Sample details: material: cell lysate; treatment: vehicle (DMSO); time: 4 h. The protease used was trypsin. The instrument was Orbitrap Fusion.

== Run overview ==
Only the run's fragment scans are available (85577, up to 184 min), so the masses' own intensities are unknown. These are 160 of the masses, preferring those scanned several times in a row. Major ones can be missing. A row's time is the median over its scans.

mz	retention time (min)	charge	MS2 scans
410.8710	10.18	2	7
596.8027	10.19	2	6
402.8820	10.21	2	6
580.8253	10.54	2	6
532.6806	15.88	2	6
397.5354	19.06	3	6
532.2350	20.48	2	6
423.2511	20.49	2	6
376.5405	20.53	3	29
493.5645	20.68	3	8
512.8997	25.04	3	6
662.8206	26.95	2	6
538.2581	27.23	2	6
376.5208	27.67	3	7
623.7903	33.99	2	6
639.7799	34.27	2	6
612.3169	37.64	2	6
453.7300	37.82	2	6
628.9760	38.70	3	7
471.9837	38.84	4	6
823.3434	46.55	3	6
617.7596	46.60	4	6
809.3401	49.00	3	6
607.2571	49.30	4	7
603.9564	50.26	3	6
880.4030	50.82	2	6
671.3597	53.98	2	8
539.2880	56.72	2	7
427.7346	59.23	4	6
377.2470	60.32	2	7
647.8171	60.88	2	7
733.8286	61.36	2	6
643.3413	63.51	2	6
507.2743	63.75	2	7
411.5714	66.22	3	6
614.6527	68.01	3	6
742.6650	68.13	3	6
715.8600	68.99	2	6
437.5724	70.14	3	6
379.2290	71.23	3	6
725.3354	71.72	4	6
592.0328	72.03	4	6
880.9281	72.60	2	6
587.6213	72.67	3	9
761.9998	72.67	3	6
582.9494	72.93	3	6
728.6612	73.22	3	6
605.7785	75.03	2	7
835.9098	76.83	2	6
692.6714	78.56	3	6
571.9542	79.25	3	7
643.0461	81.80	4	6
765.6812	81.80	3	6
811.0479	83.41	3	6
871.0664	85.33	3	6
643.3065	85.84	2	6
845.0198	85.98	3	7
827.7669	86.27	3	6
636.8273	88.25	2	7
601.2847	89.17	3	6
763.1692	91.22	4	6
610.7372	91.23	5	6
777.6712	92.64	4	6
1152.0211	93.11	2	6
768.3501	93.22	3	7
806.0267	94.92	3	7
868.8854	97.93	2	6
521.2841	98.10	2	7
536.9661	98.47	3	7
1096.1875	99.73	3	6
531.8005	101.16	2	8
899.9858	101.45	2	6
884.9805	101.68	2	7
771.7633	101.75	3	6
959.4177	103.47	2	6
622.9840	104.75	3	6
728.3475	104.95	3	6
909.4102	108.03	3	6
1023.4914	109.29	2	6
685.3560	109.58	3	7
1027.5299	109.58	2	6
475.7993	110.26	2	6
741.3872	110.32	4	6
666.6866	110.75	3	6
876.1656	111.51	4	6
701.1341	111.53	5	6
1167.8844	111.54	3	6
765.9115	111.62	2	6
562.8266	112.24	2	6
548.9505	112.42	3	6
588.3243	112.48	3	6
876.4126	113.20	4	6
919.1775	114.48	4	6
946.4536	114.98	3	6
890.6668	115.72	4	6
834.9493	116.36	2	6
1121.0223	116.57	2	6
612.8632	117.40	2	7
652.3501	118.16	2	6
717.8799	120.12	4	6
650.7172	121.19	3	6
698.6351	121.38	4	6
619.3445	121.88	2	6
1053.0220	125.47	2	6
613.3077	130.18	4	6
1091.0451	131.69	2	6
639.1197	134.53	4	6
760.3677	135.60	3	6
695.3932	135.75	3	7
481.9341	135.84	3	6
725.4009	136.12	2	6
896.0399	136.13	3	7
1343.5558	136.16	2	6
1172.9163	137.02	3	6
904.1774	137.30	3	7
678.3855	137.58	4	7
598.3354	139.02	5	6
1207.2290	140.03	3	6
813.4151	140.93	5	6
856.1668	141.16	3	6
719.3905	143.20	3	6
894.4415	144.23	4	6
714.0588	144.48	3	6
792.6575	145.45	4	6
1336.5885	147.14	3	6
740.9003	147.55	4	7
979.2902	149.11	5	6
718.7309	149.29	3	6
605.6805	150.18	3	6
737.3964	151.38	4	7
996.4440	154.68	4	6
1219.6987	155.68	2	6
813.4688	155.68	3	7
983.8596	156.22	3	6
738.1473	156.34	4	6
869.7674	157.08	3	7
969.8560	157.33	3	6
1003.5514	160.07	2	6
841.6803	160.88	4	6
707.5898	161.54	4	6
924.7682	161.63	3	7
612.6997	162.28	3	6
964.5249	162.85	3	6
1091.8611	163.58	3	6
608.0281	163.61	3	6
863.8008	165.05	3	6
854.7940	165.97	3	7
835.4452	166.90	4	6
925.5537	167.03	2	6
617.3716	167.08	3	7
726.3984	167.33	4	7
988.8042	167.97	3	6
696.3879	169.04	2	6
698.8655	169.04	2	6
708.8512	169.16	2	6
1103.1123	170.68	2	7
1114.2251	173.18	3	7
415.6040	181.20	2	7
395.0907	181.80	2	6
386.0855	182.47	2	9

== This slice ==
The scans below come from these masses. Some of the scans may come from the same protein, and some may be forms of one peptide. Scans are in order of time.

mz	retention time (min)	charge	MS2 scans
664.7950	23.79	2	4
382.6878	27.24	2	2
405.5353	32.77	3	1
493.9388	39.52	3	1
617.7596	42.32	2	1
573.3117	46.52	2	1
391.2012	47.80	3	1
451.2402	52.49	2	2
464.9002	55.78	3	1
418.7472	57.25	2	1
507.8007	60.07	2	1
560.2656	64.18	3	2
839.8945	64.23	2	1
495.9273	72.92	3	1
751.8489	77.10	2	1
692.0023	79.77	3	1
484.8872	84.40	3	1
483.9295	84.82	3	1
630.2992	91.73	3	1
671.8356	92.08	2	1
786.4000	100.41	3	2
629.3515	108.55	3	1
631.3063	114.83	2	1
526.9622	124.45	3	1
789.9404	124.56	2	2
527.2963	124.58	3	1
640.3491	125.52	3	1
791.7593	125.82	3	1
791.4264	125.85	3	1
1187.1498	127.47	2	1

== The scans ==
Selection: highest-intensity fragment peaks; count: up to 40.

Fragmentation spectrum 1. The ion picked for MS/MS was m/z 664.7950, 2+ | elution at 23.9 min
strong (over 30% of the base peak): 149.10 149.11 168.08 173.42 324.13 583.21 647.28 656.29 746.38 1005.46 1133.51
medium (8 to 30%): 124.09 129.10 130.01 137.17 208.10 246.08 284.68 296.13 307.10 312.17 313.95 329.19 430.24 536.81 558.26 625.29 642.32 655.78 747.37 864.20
Fragment assignments: nothing assigned
Top hit: unknown

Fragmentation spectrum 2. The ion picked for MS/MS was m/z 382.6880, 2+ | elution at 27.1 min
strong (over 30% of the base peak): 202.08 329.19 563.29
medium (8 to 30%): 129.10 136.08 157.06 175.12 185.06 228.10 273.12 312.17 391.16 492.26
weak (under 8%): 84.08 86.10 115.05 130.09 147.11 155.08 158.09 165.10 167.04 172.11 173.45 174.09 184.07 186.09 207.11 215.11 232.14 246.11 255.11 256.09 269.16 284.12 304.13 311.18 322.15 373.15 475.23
Fragment assignments: 175.12 is y1 +R, 232.14 is y2 +G, 329.19 is y3 +P, 492.26 is y4 +Y, 563.29 is y5 +A, 202.08 is b2 +SN, 273.12 is b3 +A, 158.09 is y1-17, 215.11 is y2-17, 311.18 is y3-18, 312.17 is y3-17, 475.23 is y4-17, 184.07 is b2-18, 185.06 is b2-17, 255.11 is b3-18, 256.09 is b3-17, 174.09 is a2, 155.08 is int PG, 186.09 is int NA, 136.08 is immonium Y
Top hit: SNAYPGR
Confidence: secure
Protein: Inosine monophosphate cyclohydrolase (ABID13_005388, A0A3E2VGF2, Enterocloster citroniae)

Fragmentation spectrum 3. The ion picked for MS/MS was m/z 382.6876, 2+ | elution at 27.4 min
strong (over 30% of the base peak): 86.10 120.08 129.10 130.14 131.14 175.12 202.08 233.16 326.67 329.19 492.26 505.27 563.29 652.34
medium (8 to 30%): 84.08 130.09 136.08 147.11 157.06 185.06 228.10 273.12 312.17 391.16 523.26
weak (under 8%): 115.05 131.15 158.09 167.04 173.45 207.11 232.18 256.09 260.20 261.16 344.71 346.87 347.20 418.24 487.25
Same precursor as scan 2 and at about the same time. Shared peaks include scan 2's b2, b3, y1, y3, y4 and y5.
Fragment assignments: 175.12 is y1 +R, 329.19 is y3 +PG, 492.26 is y4 +Y, 563.29 is y5 +A, 202.08 is b2 +SN, 273.12 is b3 +A, 158.09 is y1-17, 312.17 is y3-17, 185.06 is b2-17, 256.09 is b3-17, 136.08 is immonium Y
Top hit: SNAYPGR
Confidence: secure
Protein: Inosine monophosphate cyclohydrolase (ABID13_005388, A0A3E2VGF2, Enterocloster citroniae)

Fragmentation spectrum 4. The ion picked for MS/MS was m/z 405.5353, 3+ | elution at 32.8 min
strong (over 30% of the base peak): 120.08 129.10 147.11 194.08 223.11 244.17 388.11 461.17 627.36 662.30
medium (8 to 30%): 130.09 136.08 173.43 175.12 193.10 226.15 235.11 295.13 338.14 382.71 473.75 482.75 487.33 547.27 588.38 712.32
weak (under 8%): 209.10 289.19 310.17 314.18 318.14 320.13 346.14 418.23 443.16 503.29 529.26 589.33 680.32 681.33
Fragment assignments: 175.12 is y1 +R, 627.36 is y5, 314.18 is y5^2, 382.71 is y6^2 +H, 418.23 is y7^2 +A, 482.75 is y8^2 +E, 473.75 is y8-18^2, 223.11 is a2, 320.13 is int EAH-18, 338.14 is int EAH, 136.08 is immonium Y
Top hit: SYEAHPQVQR
Confidence: secure
Protein: Immunity protein Imm33 domain-containing protein (CLOSTASPAR_04735, C0D638, [Clostridium] asparagiforme)

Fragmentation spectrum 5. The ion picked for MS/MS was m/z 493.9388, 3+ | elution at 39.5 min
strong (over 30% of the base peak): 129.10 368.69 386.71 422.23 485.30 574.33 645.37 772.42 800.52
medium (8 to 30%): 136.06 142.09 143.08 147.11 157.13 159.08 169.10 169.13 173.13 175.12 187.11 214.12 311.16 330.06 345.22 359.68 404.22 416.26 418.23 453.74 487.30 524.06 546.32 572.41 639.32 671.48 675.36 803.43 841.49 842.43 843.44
Fragment assignments: 175.12 is y1 +R, 345.22 is y3 +LG, 416.26 is y4 +A, 487.30 is y5 +A, 574.33 is y6 +S, 645.37 is y7 +A, 841.49 is y9 +PV, 639.32 is b6, 368.69 is b7^2 +P, 418.23 is b8^2 +V, 453.74 is b9^2 +A, 311.16 is b6-18^2, 359.68 is b7-18^2
Top hit: KAHNTSPVASAALGR
Confidence: secure
Protein: 33 kDa chaperonin (hslO, C0D554, [Clostridium] asparagiforme)
Likely also present: AAAPETLQGK (2+, m/z 493.27): 143.08 is b2, 147.11 is y1, 214.12 is b3, 546.32 is y5, 675.36 is y6, 772.42 is y7

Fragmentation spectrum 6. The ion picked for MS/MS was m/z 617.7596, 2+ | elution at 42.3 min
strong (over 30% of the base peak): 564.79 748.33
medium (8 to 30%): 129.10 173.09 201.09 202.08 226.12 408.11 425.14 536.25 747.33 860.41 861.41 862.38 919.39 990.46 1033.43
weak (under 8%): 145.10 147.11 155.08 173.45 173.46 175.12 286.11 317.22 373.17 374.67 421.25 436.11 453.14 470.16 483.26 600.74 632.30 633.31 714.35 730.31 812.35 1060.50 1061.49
Fragment assignments: 175.12 is y1 +R, 536.25 is y4 +SC[+58.0055]L, 748.33 is y6 +PD, 374.67 is y6^2, 919.39 is y8 +GN, 1033.43 is y9 +N, 202.08 is b2 +SN, 730.31 is y6-18, 470.16 is b5-17, 286.11 is int NNG
Top hit: SNNGNPDSC[+58.0055]LR
Confidence: probable
Protein: Inosine monophosphate cyclohydrolase (ABID13_005388, A0A3E2VGF2, Enterocloster citroniae)
Likely also present: ATAEIDEEQAR (2+, m/z 616.79): 173.09 is b2, 373.17 is b4, 632.30 is y5, 747.33 is y6, 860.41 is y7

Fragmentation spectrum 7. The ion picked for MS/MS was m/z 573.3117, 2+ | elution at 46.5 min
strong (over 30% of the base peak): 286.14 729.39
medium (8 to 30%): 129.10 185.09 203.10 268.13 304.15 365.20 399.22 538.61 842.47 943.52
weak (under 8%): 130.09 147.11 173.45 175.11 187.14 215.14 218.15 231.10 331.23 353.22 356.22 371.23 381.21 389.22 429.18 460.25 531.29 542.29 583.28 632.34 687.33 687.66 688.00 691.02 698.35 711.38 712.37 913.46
Fragment assignments: 147.11 is y1 +K, 218.15 is y2 +A, 389.22 is y4 +GN, 460.25 is y5 +A, 531.29 is y6 +A, 632.34 is y7 +T, 729.39 is y8 +P, 365.20 is y8^2, 842.47 is y9 +L, 943.52 is y10 +T, 203.10 is b2 +TT, 304.15 is b3 +T, 129.10 is y1-18, 130.09 is y1-17, 711.38 is y8-18, 185.09 is b2-18, 286.14 is b3-18, 399.22 is b4-18, 175.11 is a2, 187.14 is int TL-28, 215.14 is int TL
Top hit: TTTLPTAAGNAK
Confidence: secure
Protein: Cell wall-binding repeat protein (CLOSTASPAR_01106, C0CVV2, [Clostridium] asparagiforme)

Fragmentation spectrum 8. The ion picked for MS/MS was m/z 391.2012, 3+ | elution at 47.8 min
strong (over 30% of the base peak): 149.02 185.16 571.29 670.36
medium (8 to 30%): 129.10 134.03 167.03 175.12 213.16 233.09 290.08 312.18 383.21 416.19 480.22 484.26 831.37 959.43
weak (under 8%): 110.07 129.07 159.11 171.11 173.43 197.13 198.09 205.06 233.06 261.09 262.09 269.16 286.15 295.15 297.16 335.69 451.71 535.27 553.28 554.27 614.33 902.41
Fragment assignments: 175.12 is y1 +R, 312.18 is y2 +H, 383.21 is y3 +A, 484.26 is y4 +T, 571.29 is y5 +S, 286.15 is y5^2, 670.36 is y6 +V, 335.69 is y6^2, 831.37 is y7 +C[+58.0055], 416.19 is y7^2, 902.41 is y8 +A, 451.71 is y8^2, 959.43 is y9 +G, 480.22 is y9^2, 213.16 is b2 +VI, 295.15 is y2-17, 553.28 is y5-18, 554.27 is y5-17, 185.16 is a2, 129.07 is int GA, 171.11 is int IG, 205.06 is int AC[+58.0055]-28, 233.06 is int AC[+58.0055], 233.09 is int C[+58.0055]V-28, 261.09 is int C[+58.0055]V, 290.08 is int GAC[+58.0055], 110.07 is immonium H
Top hit: VIGAC[+58.0055]VSTAHR
Confidence: probable
Protein: ribose-phosphate diphosphokinase (ABID13_001549, A0ABV2FV71, Enterocloster citroniae)

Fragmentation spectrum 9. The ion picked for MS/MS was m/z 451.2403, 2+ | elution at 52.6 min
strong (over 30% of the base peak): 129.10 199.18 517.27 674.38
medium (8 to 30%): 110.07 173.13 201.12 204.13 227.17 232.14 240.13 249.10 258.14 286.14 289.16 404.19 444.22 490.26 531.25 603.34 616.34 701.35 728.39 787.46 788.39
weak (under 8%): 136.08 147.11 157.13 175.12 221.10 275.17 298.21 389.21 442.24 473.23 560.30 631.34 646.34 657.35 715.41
Fragment assignments: 175.12 is y1 +R, 232.14 is y2 +G, 289.16 is y3 +G, 404.19 is y4 +D, 517.27 is y5 +L, 616.34 is y6 +V, 715.41 is y7 +V, 286.14 is b3 +ADV, 258.14 is a3
Top hit: ADVVLDGGR
Confidence: secure
Protein: Dihydroorotase (pyrC, A0ABV2FW13, Enterocloster citroniae)
Likely also present: LSGISPDGR (2+, m/z 451.24): 201.12 is b2, 444.22 is y4, 531.25 is y5, 701.35 is y7, 788.39 is y8

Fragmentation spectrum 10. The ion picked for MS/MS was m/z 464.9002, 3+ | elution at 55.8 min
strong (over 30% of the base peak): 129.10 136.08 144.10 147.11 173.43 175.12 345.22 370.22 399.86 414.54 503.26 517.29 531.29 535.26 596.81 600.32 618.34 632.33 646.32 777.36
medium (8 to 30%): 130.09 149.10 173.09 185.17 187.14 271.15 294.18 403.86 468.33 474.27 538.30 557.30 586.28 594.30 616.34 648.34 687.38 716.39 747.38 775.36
Fragment assignments: 175.12 is y1 +R, 345.22 is y3 +GI, 474.27 is y4 +E, 531.29 is y5 +G, 646.32 is y6 +D, 775.36 is y7 +E, 271.15 is b2 +NR, 370.22 is b3 +V, 517.29 is b4 +F, 618.34 is b5 +T, 747.38 is b6 +E, 600.32 is b5-18
Top hit: NRVFTEDGEGIR
Confidence: secure
Protein: Inosine monophosphate cyclohydrolase (ABID13_005388, A0A3E2VGF2, Enterocloster citroniae)

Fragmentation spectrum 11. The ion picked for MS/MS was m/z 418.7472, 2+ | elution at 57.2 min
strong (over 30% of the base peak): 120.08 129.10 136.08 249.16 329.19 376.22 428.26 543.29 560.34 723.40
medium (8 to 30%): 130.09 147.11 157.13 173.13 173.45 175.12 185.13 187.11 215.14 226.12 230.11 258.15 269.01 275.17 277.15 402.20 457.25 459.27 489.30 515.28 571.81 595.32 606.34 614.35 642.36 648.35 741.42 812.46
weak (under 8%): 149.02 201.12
Fragment assignments: 147.11 is y1 +K, 275.17 is y2 +Q, 376.22 is y3 +T, 489.30 is y4 +L, 560.34 is y5 +A, 723.40 is y6 +Y, 277.15 is b2 +LY, 129.10 is y1-18, 130.09 is y1-17, 258.15 is y2-17, 249.16 is a2, 157.13 is int AL-28, 185.13 is int AL, 215.14 is int LT, 230.11 is int TQ, 136.08 is immonium Y
Top hit: LYALTQK
Confidence: secure
Protein: Glucose-1-phosphate adenylyltransferase (glgC, A0ABV1D3B1, Enterocloster hominis)
Likely also present: ISDKAVVDVGPR (3+, m/z 419.24): 175.12 is y1, 201.12 is b2, 329.19 is y3, 428.26 is y4, 515.28 is b5, 543.29 is y5, 614.35 is b6, 642.36 is y6, 741.42 is y7, 812.46 is y8

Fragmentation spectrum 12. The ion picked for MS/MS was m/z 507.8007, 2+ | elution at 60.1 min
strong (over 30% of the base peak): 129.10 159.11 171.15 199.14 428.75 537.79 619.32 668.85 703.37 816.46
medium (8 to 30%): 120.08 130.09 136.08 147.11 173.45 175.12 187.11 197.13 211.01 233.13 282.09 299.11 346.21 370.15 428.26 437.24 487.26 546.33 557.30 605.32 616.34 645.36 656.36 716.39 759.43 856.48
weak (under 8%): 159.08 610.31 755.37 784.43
Fragment assignments: 147.11 is y1 +K, 616.34 is y7, 703.37 is y8 +S, 816.46 is y9 +L, 199.14 is b2 +VV, 129.10 is y1-18, 130.09 is y1-17, 187.11 is y2-17, 171.15 is a2
Top hit: VVLSGANGIGK
Confidence: probable
Protein: ABC transporter, ATP-binding protein (CLOSTASPAR_06370, C0DAR5, [Clostridium] asparagiforme)

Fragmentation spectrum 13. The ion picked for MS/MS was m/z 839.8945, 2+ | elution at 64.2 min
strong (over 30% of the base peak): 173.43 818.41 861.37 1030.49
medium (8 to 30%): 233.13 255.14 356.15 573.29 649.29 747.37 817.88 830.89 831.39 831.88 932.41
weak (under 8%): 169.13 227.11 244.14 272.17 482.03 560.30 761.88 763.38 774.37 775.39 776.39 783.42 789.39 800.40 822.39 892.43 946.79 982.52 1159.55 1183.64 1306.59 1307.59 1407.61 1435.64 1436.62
Fragment assignments: 272.17 is y2 +PR, 747.37 is y6, 818.41 is y7 +A, 1030.49 is y9 +PD, 1159.55 is y10 +E, 1435.64 is y12 +EF, 244.14 is b2 +SR, 649.29 is b5 +EFE, 861.37 is b7 +PD, 932.41 is b8 +A, 1306.59 is b11 +PNY, 1407.61 is b12 +T, 255.14 is y2-17, 800.40 is y7-18, 227.11 is b2-17, 356.15 is b3-17, 830.89 is precursor-18^2, 831.39 is precursor-17^2, 1307.59 is b11+i
Top hit: SREFEPDAPNYTPR
Confidence: secure
Protein: Inosine monophosphate cyclohydrolase (ABID13_005388, A0A3E2VGF2, Enterocloster citroniae)

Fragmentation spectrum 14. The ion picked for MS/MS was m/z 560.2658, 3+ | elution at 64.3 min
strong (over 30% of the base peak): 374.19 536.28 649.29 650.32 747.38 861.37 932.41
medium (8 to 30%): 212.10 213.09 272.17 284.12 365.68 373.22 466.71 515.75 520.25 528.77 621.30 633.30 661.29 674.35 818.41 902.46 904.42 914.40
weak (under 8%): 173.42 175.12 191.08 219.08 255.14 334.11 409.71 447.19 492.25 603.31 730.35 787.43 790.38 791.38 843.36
Same neutral mass as scan 13, at another charge and at about the same time. Recurring here: scan 13's b5, b7, b8, y2, y6 and y7.
Fragment assignments: 175.12 is y1 +R, 272.17 is y2 +P, 373.22 is y3 +T, 536.28 is y4 +Y, 650.32 is y5 +N, 747.38 is y6 +P, 374.19 is y6^2, 818.41 is y7 +A, 409.71 is y7^2, 515.75 is y9^2 +PD, 520.25 is b4, 649.29 is b5 +E, 861.37 is b7 +PD, 932.41 is b8 +A, 466.71 is b8^2, 255.14 is y2-17, 633.30 is y5-17, 730.35 is y6-17, 365.68 is y6-17^2, 843.36 is b7-18, 914.40 is b8-18, 621.30 is a5, 904.42 is a8, 212.10 is int PN, 213.09 is int PD, 284.12 is int PDA
Top hit: SREFEPDAPNYTPR
Confidence: secure
Protein: Inosine monophosphate cyclohydrolase (ABID13_005388, A0A3E2VGF2, Enterocloster citroniae)

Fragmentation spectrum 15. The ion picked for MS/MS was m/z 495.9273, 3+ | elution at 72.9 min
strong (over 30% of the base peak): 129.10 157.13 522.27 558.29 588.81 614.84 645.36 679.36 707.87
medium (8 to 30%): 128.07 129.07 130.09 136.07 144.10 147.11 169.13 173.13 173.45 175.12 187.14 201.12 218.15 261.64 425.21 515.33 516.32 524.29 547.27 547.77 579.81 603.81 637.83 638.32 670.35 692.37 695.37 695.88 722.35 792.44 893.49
Fragment assignments: 175.12 is y1 +R, 516.32 is y4 +ELV, 645.36 is y5 +E, 558.29 is y9^2, 614.84 is y10^2 +L, 679.36 is y11^2 +E, 707.87 is y12^2 +G, 129.07 is b2 +AG, 670.35 is y11-18^2
Top hit: AGELNREAEELVR
Confidence: secure
Protein: Cyclodeaminase/cyclohydrolase domain-containing protein (CLOSTASPAR_04850, C0D6F3, [Clostridium] asparagiforme)

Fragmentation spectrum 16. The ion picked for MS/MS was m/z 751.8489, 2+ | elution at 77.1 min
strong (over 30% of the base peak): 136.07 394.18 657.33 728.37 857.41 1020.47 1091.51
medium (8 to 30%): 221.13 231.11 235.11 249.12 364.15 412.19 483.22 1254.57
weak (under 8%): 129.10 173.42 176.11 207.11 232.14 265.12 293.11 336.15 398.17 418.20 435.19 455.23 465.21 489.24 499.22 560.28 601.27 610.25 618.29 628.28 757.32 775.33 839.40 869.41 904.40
Fragment assignments: 232.14 is y2 +GR, 418.20 is y4 +GE, 489.24 is y5 +A, 560.28 is y6 +A, 657.33 is y7 +P, 728.37 is y8 +A, 857.41 is y9 +E, 1020.47 is y10 +Y, 1091.51 is y11 +A, 1254.57 is y12 +Y, 249.12 is b2 +FT, 412.19 is b3 +Y, 483.22 is b4 +A, 775.33 is b6 +YE, 839.40 is y9-18, 231.11 is b2-18, 394.18 is b3-18, 465.21 is b4-18, 628.28 is b5-18, 757.32 is b6-18, 221.13 is a2, 455.23 is a4, 207.11 is int YA-28, 235.11 is int YA, 265.12 is int TY, 293.11 is int YE, 336.15 is int TYA, 364.15 is int AYE, 435.19 is int AYEA, 499.22 is int TYAY, 136.07 is immonium Y
Top hit: FTYAYEAPAAGEGR
Confidence: secure
Protein: Inosine monophosphate cyclohydrolase (ABID13_005388, A0A3E2VGF2, Enterocloster citroniae)

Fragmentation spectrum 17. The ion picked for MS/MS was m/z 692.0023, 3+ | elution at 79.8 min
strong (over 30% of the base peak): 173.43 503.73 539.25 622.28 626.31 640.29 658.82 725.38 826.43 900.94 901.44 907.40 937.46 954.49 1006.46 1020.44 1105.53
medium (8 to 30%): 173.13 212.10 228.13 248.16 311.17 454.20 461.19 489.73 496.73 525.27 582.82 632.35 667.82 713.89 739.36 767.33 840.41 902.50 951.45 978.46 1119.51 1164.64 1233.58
Fragment assignments: nothing assigned
Top hit: no reliable match

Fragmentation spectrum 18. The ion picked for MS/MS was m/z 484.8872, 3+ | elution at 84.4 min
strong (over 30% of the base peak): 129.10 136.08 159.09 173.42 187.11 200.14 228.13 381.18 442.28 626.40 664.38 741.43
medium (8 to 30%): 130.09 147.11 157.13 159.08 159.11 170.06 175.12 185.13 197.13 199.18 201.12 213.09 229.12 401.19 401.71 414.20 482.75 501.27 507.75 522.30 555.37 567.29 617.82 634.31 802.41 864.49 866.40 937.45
Fragment assignments: nothing assigned
Top hit: unidentified

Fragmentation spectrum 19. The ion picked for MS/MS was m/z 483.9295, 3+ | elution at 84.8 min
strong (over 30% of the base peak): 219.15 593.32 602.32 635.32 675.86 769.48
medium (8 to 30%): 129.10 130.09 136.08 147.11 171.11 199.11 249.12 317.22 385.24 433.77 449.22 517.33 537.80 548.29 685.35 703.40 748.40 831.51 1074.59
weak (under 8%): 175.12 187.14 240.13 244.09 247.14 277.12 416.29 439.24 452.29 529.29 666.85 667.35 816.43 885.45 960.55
Fragment assignments: 147.11 is y1 +K, 317.22 is y3 +GI, 416.29 is y4 +V, 517.33 is y5 +T, 831.51 is y7 +KW, 960.55 is y8 +E, 1074.59 is y9 +N, 537.80 is y9^2, 602.32 is y10^2 +E, 675.86 is y11^2 +F, 247.14 is b2 +VF, 129.10 is y1-18, 130.09 is y1-17, 593.32 is y10-18^2, 666.85 is y11-18^2, 219.15 is a2, 171.11 is int GI, 244.09 is int EN, 249.12 is int FE-28, 277.12 is int FE, 667.35 is y11-18^2+i
Top hit: VFENEKWTVGIK
Confidence: secure
Protein: Cupin (CLOSTASPAR_06589, C0DBD4, [Clostridium] asparagiforme)

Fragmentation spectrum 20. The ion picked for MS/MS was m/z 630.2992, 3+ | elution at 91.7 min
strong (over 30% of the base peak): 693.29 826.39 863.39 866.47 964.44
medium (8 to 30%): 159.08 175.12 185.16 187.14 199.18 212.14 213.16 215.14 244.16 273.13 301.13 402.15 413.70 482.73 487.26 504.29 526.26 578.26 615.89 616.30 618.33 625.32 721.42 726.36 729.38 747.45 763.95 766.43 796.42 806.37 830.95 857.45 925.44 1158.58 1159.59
Fragment assignments: 175.12 is y1 +R, 578.26 is y4 +C[+58.0055]LE, 693.29 is y5 +D, 806.37 is y6 +I, 863.39 is y7 +G, 964.44 is y8 +T, 482.73 is y8^2, 301.13 is b2 +NW, 826.39 is b7, 413.70 is b7^2, 925.44 is b8 +V, 273.13 is a2, 159.08 is int TG
Top hit: NWKPANDVTGIDC[+58.0055]LER
Confidence: probable
Protein: Cupin (CLOSTASPAR_06589, C0DBD4, [Clostridium] asparagiforme)

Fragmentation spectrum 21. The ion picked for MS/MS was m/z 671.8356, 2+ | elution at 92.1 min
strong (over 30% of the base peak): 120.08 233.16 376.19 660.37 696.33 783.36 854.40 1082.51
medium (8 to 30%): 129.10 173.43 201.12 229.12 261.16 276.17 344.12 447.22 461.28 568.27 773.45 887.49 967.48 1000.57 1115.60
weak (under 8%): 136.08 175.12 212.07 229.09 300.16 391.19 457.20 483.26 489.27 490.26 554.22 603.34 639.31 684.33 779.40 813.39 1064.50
Fragment assignments: 175.12 is y1 +R, 276.17 is y2 +T, 568.27 is y4 +YE, 639.31 is y5 +A, 696.33 is y6 +G, 783.36 is y7 +S, 854.40 is y8 +A, 967.48 is y9 +I, 1082.51 is y10 +D, 261.16 is b2 +FI, 376.19 is b3 +D, 489.27 is b4 +I, 1064.50 is y10-18, 233.16 is a2, 461.28 is a4, 201.12 is int ID-28, 229.12 is int ID, 300.16 is int DIA, 120.08 is immonium F, 136.08 is immonium Y
Top hit: FIDIASGAYETR
Confidence: secure
Protein: Inosine monophosphate cyclohydrolase (ABID13_005388, A0A3E2VGF2, Enterocloster citroniae)
Likely also present: NNDLNIGLVDTR (2+, m/z 672.35): 229.09 is b2, 344.12 is b3, 391.19 is y3, 457.20 is b4, 490.26 is y4, 603.34 is y5, 660.37 is y6, 684.33 is b6, 773.45 is y7, 887.49 is y8, 1000.57 is y9, 1115.60 is y10

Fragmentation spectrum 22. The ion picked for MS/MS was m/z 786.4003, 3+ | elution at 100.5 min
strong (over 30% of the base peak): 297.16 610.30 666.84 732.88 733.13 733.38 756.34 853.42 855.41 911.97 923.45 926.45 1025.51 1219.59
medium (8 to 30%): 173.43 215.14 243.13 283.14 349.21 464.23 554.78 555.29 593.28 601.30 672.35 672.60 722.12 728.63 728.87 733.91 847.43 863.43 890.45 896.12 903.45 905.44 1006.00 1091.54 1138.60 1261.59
Fragment assignments: nothing assigned
Top hit: no peptide assigned

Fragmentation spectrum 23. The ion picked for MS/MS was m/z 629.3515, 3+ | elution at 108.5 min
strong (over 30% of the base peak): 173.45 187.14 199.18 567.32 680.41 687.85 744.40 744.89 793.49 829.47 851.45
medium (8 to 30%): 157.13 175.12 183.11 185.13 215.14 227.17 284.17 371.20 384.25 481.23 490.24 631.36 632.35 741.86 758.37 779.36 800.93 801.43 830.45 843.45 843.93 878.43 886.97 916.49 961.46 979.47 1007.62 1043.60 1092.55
Fragment assignments: 284.17 is y2 +HK, 371.20 is y3 +S, 567.32 is y5 +PV, 680.41 is y6 +L, 793.49 is y7 +L, 1007.62 is y9 +TL, 779.36 is b7, 878.43 is b8 +V, 979.47 is b9 +T, 490.24 is b9^2, 1092.55 is b10 +L, 801.43 is b15^2, 961.46 is b9-18, 481.23 is b9-18^2
Top hit: YDKDSGLVTLLLPVSHK with an M+1 precursor
Confidence: secure
Protein: Uncharacterized protein (ABID13_002891, A0A3E2VS04, Enterocloster citroniae)

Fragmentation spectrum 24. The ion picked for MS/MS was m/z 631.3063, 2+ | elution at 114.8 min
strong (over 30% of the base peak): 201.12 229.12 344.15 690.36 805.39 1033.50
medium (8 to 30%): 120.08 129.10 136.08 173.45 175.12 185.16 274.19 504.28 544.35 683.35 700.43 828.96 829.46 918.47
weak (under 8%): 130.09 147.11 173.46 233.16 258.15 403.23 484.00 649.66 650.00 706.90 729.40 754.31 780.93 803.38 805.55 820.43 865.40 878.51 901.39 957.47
Fragment assignments: 175.12 is y1 +R, 274.19 is y2 +V, 403.23 is y3 +E, 504.28 is y4 +T, 690.36 is y5 +W, 805.39 is y6 +D, 918.47 is y7 +I, 1033.50 is y8 +D, 229.12 is b2 +DI, 344.15 is b3 +D, 201.12 is a2
Top hit: DIDIDWTEVR
Confidence: secure
Protein: Uncharacterized protein (ABID13_002891, A0A3E2VS04, Enterocloster citroniae)

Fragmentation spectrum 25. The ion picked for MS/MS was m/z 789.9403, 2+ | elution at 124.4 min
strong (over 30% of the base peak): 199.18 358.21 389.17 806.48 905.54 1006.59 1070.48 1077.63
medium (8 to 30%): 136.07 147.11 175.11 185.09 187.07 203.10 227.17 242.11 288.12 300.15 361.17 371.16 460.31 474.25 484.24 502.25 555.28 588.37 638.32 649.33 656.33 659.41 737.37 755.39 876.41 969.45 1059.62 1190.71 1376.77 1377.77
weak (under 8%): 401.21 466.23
Fragment assignments: 147.11 is y1 +K, 460.31 is y4 +TVL, 588.37 is y5 +Q, 659.41 is y6 +A, 806.48 is y7 +F, 905.54 is y8 +V, 1006.59 is y9 +T, 1077.63 is y10 +A, 1190.71 is y11 +I, 1376.77 is y13 +GE, 203.10 is b2 +TT, 389.17 is b4 +GE, 502.25 is b5 +I, 1059.62 is y10-18, 185.09 is b2-18, 242.11 is b3-18, 371.16 is b4-18, 484.24 is b5-18, 555.28 is b6-18, 656.33 is b7-18, 755.39 is b8-18, 175.11 is a2, 361.17 is a4, 474.25 is a5, 187.07 is int GE, 288.12 is int TGE, 300.15 is int GEI, 1377.77 is y13+i
Top hit: TTGEIATVFAQTVLK
Confidence: secure
Protein: Uncharacterized protein (ABID13_002891, A0A3E2VS04, Enterocloster citroniae)

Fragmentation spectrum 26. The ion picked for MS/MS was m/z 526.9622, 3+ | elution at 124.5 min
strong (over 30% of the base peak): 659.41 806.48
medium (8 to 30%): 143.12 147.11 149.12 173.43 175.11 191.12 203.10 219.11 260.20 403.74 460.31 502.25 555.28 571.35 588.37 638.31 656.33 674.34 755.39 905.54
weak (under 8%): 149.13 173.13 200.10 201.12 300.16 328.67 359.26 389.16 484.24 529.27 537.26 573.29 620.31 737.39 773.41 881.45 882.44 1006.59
The same neutral mass as scan 25, in a different charge state and at about the same time. Recurring here: that scan's b5, y1, y4, y5, y6, y7, y8 and y9.
Fragment assignments: 147.11 is y1 +K, 260.20 is y2 +L, 359.26 is y3 +V, 460.31 is y4 +T, 588.37 is y5 +Q, 659.41 is y6 +A, 806.48 is y7 +F, 403.74 is y7^2, 905.54 is y8 +V, 1006.59 is y9 +T, 203.10 is b2 +TT, 389.16 is b4 +GE, 502.25 is b5 +I, 573.29 is b6 +A, 674.34 is b7 +T, 773.41 is b8 +V, 571.35 is y5-17, 484.24 is b5-18, 555.28 is b6-18, 656.33 is b7-18, 755.39 is b8-18, 175.11 is a2, 173.13 is int TV-28, 191.12 is int FA-28, 200.10 is int AQ, 201.12 is int TV, 219.11 is int FA, 300.16 is int GEI
Top hit: TTGEIATVFAQTVLK
Confidence: secure
Protein: Uncharacterized protein (ABID13_002891, A0A3E2VS04, Enterocloster citroniae)

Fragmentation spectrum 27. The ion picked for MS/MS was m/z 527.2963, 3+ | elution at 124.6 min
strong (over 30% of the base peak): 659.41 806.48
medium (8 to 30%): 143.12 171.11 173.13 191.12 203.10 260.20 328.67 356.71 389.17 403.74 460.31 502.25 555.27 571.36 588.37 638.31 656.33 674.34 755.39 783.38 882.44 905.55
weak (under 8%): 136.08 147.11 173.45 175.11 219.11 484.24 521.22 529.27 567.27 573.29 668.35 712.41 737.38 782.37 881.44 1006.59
Fragment assignments: 147.11 is y1 +K, 260.20 is y2 +L, 460.31 is y4 +TV, 588.37 is y5 +Q, 659.41 is y6 +A, 806.48 is y7 +F, 403.74 is y7^2, 905.55 is y8 +V, 1006.59 is y9 +T, 203.10 is b2 +TT, 389.17 is b4 +GE, 502.25 is b5 +I, 573.29 is b6 +A, 674.34 is b7 +T, 484.24 is b5-18, 555.27 is b6-18, 656.33 is b7-18, 755.39 is b8-18, 175.11 is a2, 191.12 is int FA-28, 219.11 is int FA
Top hit: TTGEIATVFAQTVLK with an M+1 precursor
Confidence: secure
Protein: Uncharacterized protein (ABID13_002891, A0A3E2VS04, Enterocloster citroniae)

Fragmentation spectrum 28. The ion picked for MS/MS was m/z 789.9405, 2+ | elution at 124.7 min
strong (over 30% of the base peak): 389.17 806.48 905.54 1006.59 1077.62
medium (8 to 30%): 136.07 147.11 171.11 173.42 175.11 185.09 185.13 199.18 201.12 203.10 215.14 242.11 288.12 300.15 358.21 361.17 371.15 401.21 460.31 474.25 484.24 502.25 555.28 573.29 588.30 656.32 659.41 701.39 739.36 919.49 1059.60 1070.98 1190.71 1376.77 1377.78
Same precursor as scan 25 and at about the same time. Shared peaks include that scan's y4, y6, y7, y8, y9, y10, y11 and y13.
Fragment assignments: 147.11 is y1 +K, 460.31 is y4 +TVL, 659.41 is y6 +AQ, 806.48 is y7 +F, 905.54 is y8 +V, 1006.59 is y9 +T, 1077.62 is y10 +A, 1190.71 is y11 +I, 1376.77 is y13 +GE, 203.10 is b2 +TT, 389.17 is b4 +GE, 502.25 is b5 +I, 573.29 is b6 +A, 185.09 is b2-18, 242.11 is b3-18, 371.15 is b4-18, 484.24 is b5-18, 555.28 is b6-18, 656.32 is b7-18, 175.11 is a2, 361.17 is a4, 474.25 is a5, 185.13 is int IA, 201.12 is int TV, 288.12 is int TGE, 300.15 is int GEI, 1377.78 is y13+i
Top hit: TTGEIATVFAQTVLK
Confidence: secure
Protein: Uncharacterized protein (ABID13_002891, A0A3E2VS04, Enterocloster citroniae)

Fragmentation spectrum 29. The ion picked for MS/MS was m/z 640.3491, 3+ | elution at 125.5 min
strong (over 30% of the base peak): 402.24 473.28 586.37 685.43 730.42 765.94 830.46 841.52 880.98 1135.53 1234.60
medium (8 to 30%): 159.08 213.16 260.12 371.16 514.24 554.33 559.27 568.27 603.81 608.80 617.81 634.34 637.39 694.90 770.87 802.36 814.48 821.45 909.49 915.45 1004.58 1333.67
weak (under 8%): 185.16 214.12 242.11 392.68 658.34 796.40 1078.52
Fragment assignments: 402.24 is y4, 473.28 is y5 +A, 586.37 is y6 +L, 685.43 is y7 +V, 841.52 is y9 +GV, 1004.58 is y10 +Y, 637.39 is y12^2 +RI, 694.90 is y13^2 +D, 730.42 is y14^2 +A, 765.94 is y15^2 +A, 830.46 is y16^2 +E, 880.98 is y17^2 +T, 909.49 is y18^2 +G, 159.08 is b2 +TG, 260.12 is b3 +T, 802.36 is b8, 915.45 is b9 +I, 1078.52 is b10 +Y, 1135.53 is b11 +G, 568.27 is b11^2, 1234.60 is b12 +V, 617.81 is b12^2, 1333.67 is b13 +V, 821.45 is y16-18^2, 242.11 is b3-18, 371.16 is b4-18, 392.68 is b8-18^2, 559.27 is b11-18^2, 608.80 is b12-18^2, 658.34 is b13-18^2, 634.34 is precursor-18^3, 185.16 is int VL-28, 213.16 is int VL
Top hit: TGTEAADRIYGVVLAGLRG
Confidence: secure
Protein: Cyclodeaminase/cyclohydrolase domain-containing protein (CLOSTASPAR_04850, C0D6F3, [Clostridium] asparagiforme)

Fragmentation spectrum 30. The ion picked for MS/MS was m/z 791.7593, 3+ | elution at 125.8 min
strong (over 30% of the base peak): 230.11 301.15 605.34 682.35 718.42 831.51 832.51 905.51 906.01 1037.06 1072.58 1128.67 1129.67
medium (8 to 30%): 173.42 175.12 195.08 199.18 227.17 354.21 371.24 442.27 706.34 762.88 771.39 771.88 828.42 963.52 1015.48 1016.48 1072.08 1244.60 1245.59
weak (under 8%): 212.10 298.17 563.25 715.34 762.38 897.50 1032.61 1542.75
Fragment assignments: 175.12 is y1 +R, 371.24 is y3 +PV, 442.27 is y4 +A, 605.34 is y5 +Y, 718.42 is y6 +I, 831.51 is y7 +I, 1128.67 is y10 +PSL, 905.51 is y16^2, 1072.08 is y19^2 +AFD, 230.11 is b2 +TQ, 301.15 is b3 +A, 563.25 is b5 +FD, 1244.60 is b11, 771.39 is b14^2 +PSL, 354.21 is y3-17, 212.10 is b2-18, 762.38 is b14-18^2, 762.88 is b14-17^2, 199.18 is int LI-28, 227.17 is int LI, 298.17 is int PSL, 682.35 is int PARLED, 832.51 is y7+i, 906.01 is y16^2+i, 1072.58 is y19^2+i, 1129.67 is y10+i
Top hit: TQAFDPARLEDPSLIIYAPVR with an M+1 precursor
Confidence: secure
Protein: Inosine monophosphate cyclohydrolase (ABID13_005388, A0A3E2VGF2, Enterocloster citroniae)

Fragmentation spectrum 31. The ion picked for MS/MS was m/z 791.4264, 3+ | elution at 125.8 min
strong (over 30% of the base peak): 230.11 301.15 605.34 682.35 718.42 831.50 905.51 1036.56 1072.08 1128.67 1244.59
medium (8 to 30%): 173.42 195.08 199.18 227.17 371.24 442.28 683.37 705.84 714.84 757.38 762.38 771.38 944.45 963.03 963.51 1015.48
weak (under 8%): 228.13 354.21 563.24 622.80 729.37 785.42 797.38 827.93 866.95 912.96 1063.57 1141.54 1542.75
Fragment assignments: 371.24 is y3 +PVR, 442.28 is y4 +A, 605.34 is y5 +Y, 718.42 is y6 +I, 831.50 is y7 +I, 1128.67 is y10 +PSL, 905.51 is y16^2, 963.03 is y17^2 +D, 1036.56 is y18^2 +F, 1072.08 is y19^2 +A, 230.11 is b2 +TQ, 301.15 is b3 +A, 563.24 is b5 +FD, 1244.59 is b11, 622.80 is b11^2, 714.84 is b13^2 +PS, 771.38 is b14^2 +L, 827.93 is b15^2 +I, 354.21 is y3-17, 1063.57 is y19-17^2, 705.84 is b13-18^2, 762.38 is b14-18^2, 785.42 is precursor-18^3, 199.18 is int LI-28, 227.17 is int LI, 682.35 is int PARLED
Top hit: TQAFDPARLEDPSLIIYAPVR
Confidence: secure
Protein: Inosine monophosphate cyclohydrolase (ABID13_005388, A0A3E2VGF2, Enterocloster citroniae)

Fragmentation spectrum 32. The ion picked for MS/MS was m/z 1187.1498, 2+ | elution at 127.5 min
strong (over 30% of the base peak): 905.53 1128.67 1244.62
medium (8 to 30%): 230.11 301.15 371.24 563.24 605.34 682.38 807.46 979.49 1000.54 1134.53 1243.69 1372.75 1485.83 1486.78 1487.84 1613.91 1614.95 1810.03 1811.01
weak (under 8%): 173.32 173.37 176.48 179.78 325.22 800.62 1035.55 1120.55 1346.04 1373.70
Fragment assignments: 371.24 is y3 +PVR, 605.34 is y5 +YA, 1128.67 is y10, 1243.69 is y11 +D, 1372.75 is y12 +E, 1485.83 is y13 +L, 1810.03 is y16 +PAR, 905.53 is y16^2, 230.11 is b2 +TQ, 301.15 is b3 +A, 563.24 is b5 +FD
Top hit: TQAFDPARLEDPSLIIYAPVR with an M+1 precursor
Confidence: probable
Protein: Inosine monophosphate cyclohydrolase (ABID13_005388, A0A3E2VGF2, Enterocloster citroniae)

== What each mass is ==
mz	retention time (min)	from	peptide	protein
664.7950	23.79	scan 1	unassigned	-
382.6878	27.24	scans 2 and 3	SNAYPGR	Inosine monophosphate cyclohydrolase (A0A3E2VGF2)
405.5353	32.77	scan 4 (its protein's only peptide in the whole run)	SYEAHPQVQR	Immunity protein Imm33 domain-containing protein (C0D638) (rests on one peptide)
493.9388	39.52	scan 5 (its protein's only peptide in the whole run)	KAHNTSPVASAALGR	hslO (rests on one peptide)
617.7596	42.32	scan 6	SNNGNPDSC[+58.0055]LR	Inosine monophosphate cyclohydrolase (A0A3E2VGF2)
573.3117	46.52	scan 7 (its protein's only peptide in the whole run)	TTTLPTAAGNAK	Cell wall-binding repeat protein (C0CVV2) (rests on one peptide)
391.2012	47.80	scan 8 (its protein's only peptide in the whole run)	VIGAC[+58.0055]VSTAHR	ribose-phosphate diphosphokinase (A0ABV2FV71) (rests on one peptide)
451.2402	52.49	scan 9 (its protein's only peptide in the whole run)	ADVVLDGGR	pyrC (rests on one peptide)
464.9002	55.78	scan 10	NRVFTEDGEGIR	Inosine monophosphate cyclohydrolase (A0A3E2VGF2)
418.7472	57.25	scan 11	LYALTQK	glgC
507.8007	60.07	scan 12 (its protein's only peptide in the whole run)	VVLSGANGIGK	ABC transporter, ATP-binding protein (C0DAR5) (rests on one peptide)
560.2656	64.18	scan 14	SREFEPDAPNYTPR	Inosine monophosphate cyclohydrolase (A0A3E2VGF2)
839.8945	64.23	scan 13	SREFEPDAPNYTPR	Inosine monophosphate cyclohydrolase (A0A3E2VGF2)
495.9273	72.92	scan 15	AGELNREAEELVR	Cyclodeaminase/cyclohydrolase domain-containing protein (C0D6F3)
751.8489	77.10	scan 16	FTYAYEAPAAGEGR	Inosine monophosphate cyclohydrolase (A0A3E2VGF2)
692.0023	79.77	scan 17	unassigned	-
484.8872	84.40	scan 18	unassigned	-
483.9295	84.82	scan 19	VFENEKWTVGIK	Cupin (C0DBD4)
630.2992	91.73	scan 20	NWKPANDVTGIDC[+58.0055]LER	Cupin (C0DBD4)
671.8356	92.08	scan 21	FIDIASGAYETR	Inosine monophosphate cyclohydrolase (A0A3E2VGF2)
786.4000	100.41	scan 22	unassigned	-
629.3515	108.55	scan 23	YDKDSGLVTLLLPVSHK with an M+1 precursor	Uncharacterized protein (A0A3E2VS04)
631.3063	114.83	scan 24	DIDIDWTEVR	Uncharacterized protein (A0A3E2VS04)
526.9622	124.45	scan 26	TTGEIATVFAQTVLK	Uncharacterized protein (A0A3E2VS04)
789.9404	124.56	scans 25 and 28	TTGEIATVFAQTVLK	Uncharacterized protein (A0A3E2VS04)
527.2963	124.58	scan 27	TTGEIATVFAQTVLK with an M+1 precursor	Uncharacterized protein (A0A3E2VS04)
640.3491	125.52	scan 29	TGTEAADRIYGVVLAGLRG	Cyclodeaminase/cyclohydrolase domain-containing protein (C0D6F3)
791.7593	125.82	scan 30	TQAFDPARLEDPSLIIYAPVR with an M+1 precursor	Inosine monophosphate cyclohydrolase (A0A3E2VGF2)
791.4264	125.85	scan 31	TQAFDPARLEDPSLIIYAPVR	Inosine monophosphate cyclohydrolase (A0A3E2VGF2)
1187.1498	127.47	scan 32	TQAFDPARLEDPSLIIYAPVR with an M+1 precursor	Inosine monophosphate cyclohydrolase (A0A3E2VGF2)

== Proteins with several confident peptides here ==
- Scans 2, 3, 6, 10, 13, 14, 16, 21, 30, 31 and 32: 7 peptides of Inosine monophosphate cyclohydrolase (ABID13_005388, A0A3E2VGF2, Enterocloster citroniae). These scans cover residues 12-18, 46-78, 111-124, 145-169 and 220-231 of its 237 residues.
- Scans 15 and 29: 2 peptides of Cyclodeaminase/cyclohydrolase domain-containing protein (CLOSTASPAR_04850, C0D6F3, [Clostridium] asparagiforme). These scans cover residues 45-76 of its 76 residues.
- Scans 19 and 20: 2 peptides of Cupin (CLOSTASPAR_06589, C0DBD4, [Clostridium] asparagiforme). These scans cover residues 16-43 of its 131 residues.
- Scans 23, 24, 25, 26, 27 and 28: 3 peptides of Uncharacterized protein (ABID13_002891, A0A3E2VS04, Enterocloster citroniae). These scans cover residues 47-56 and 81-112 of its 181 residues.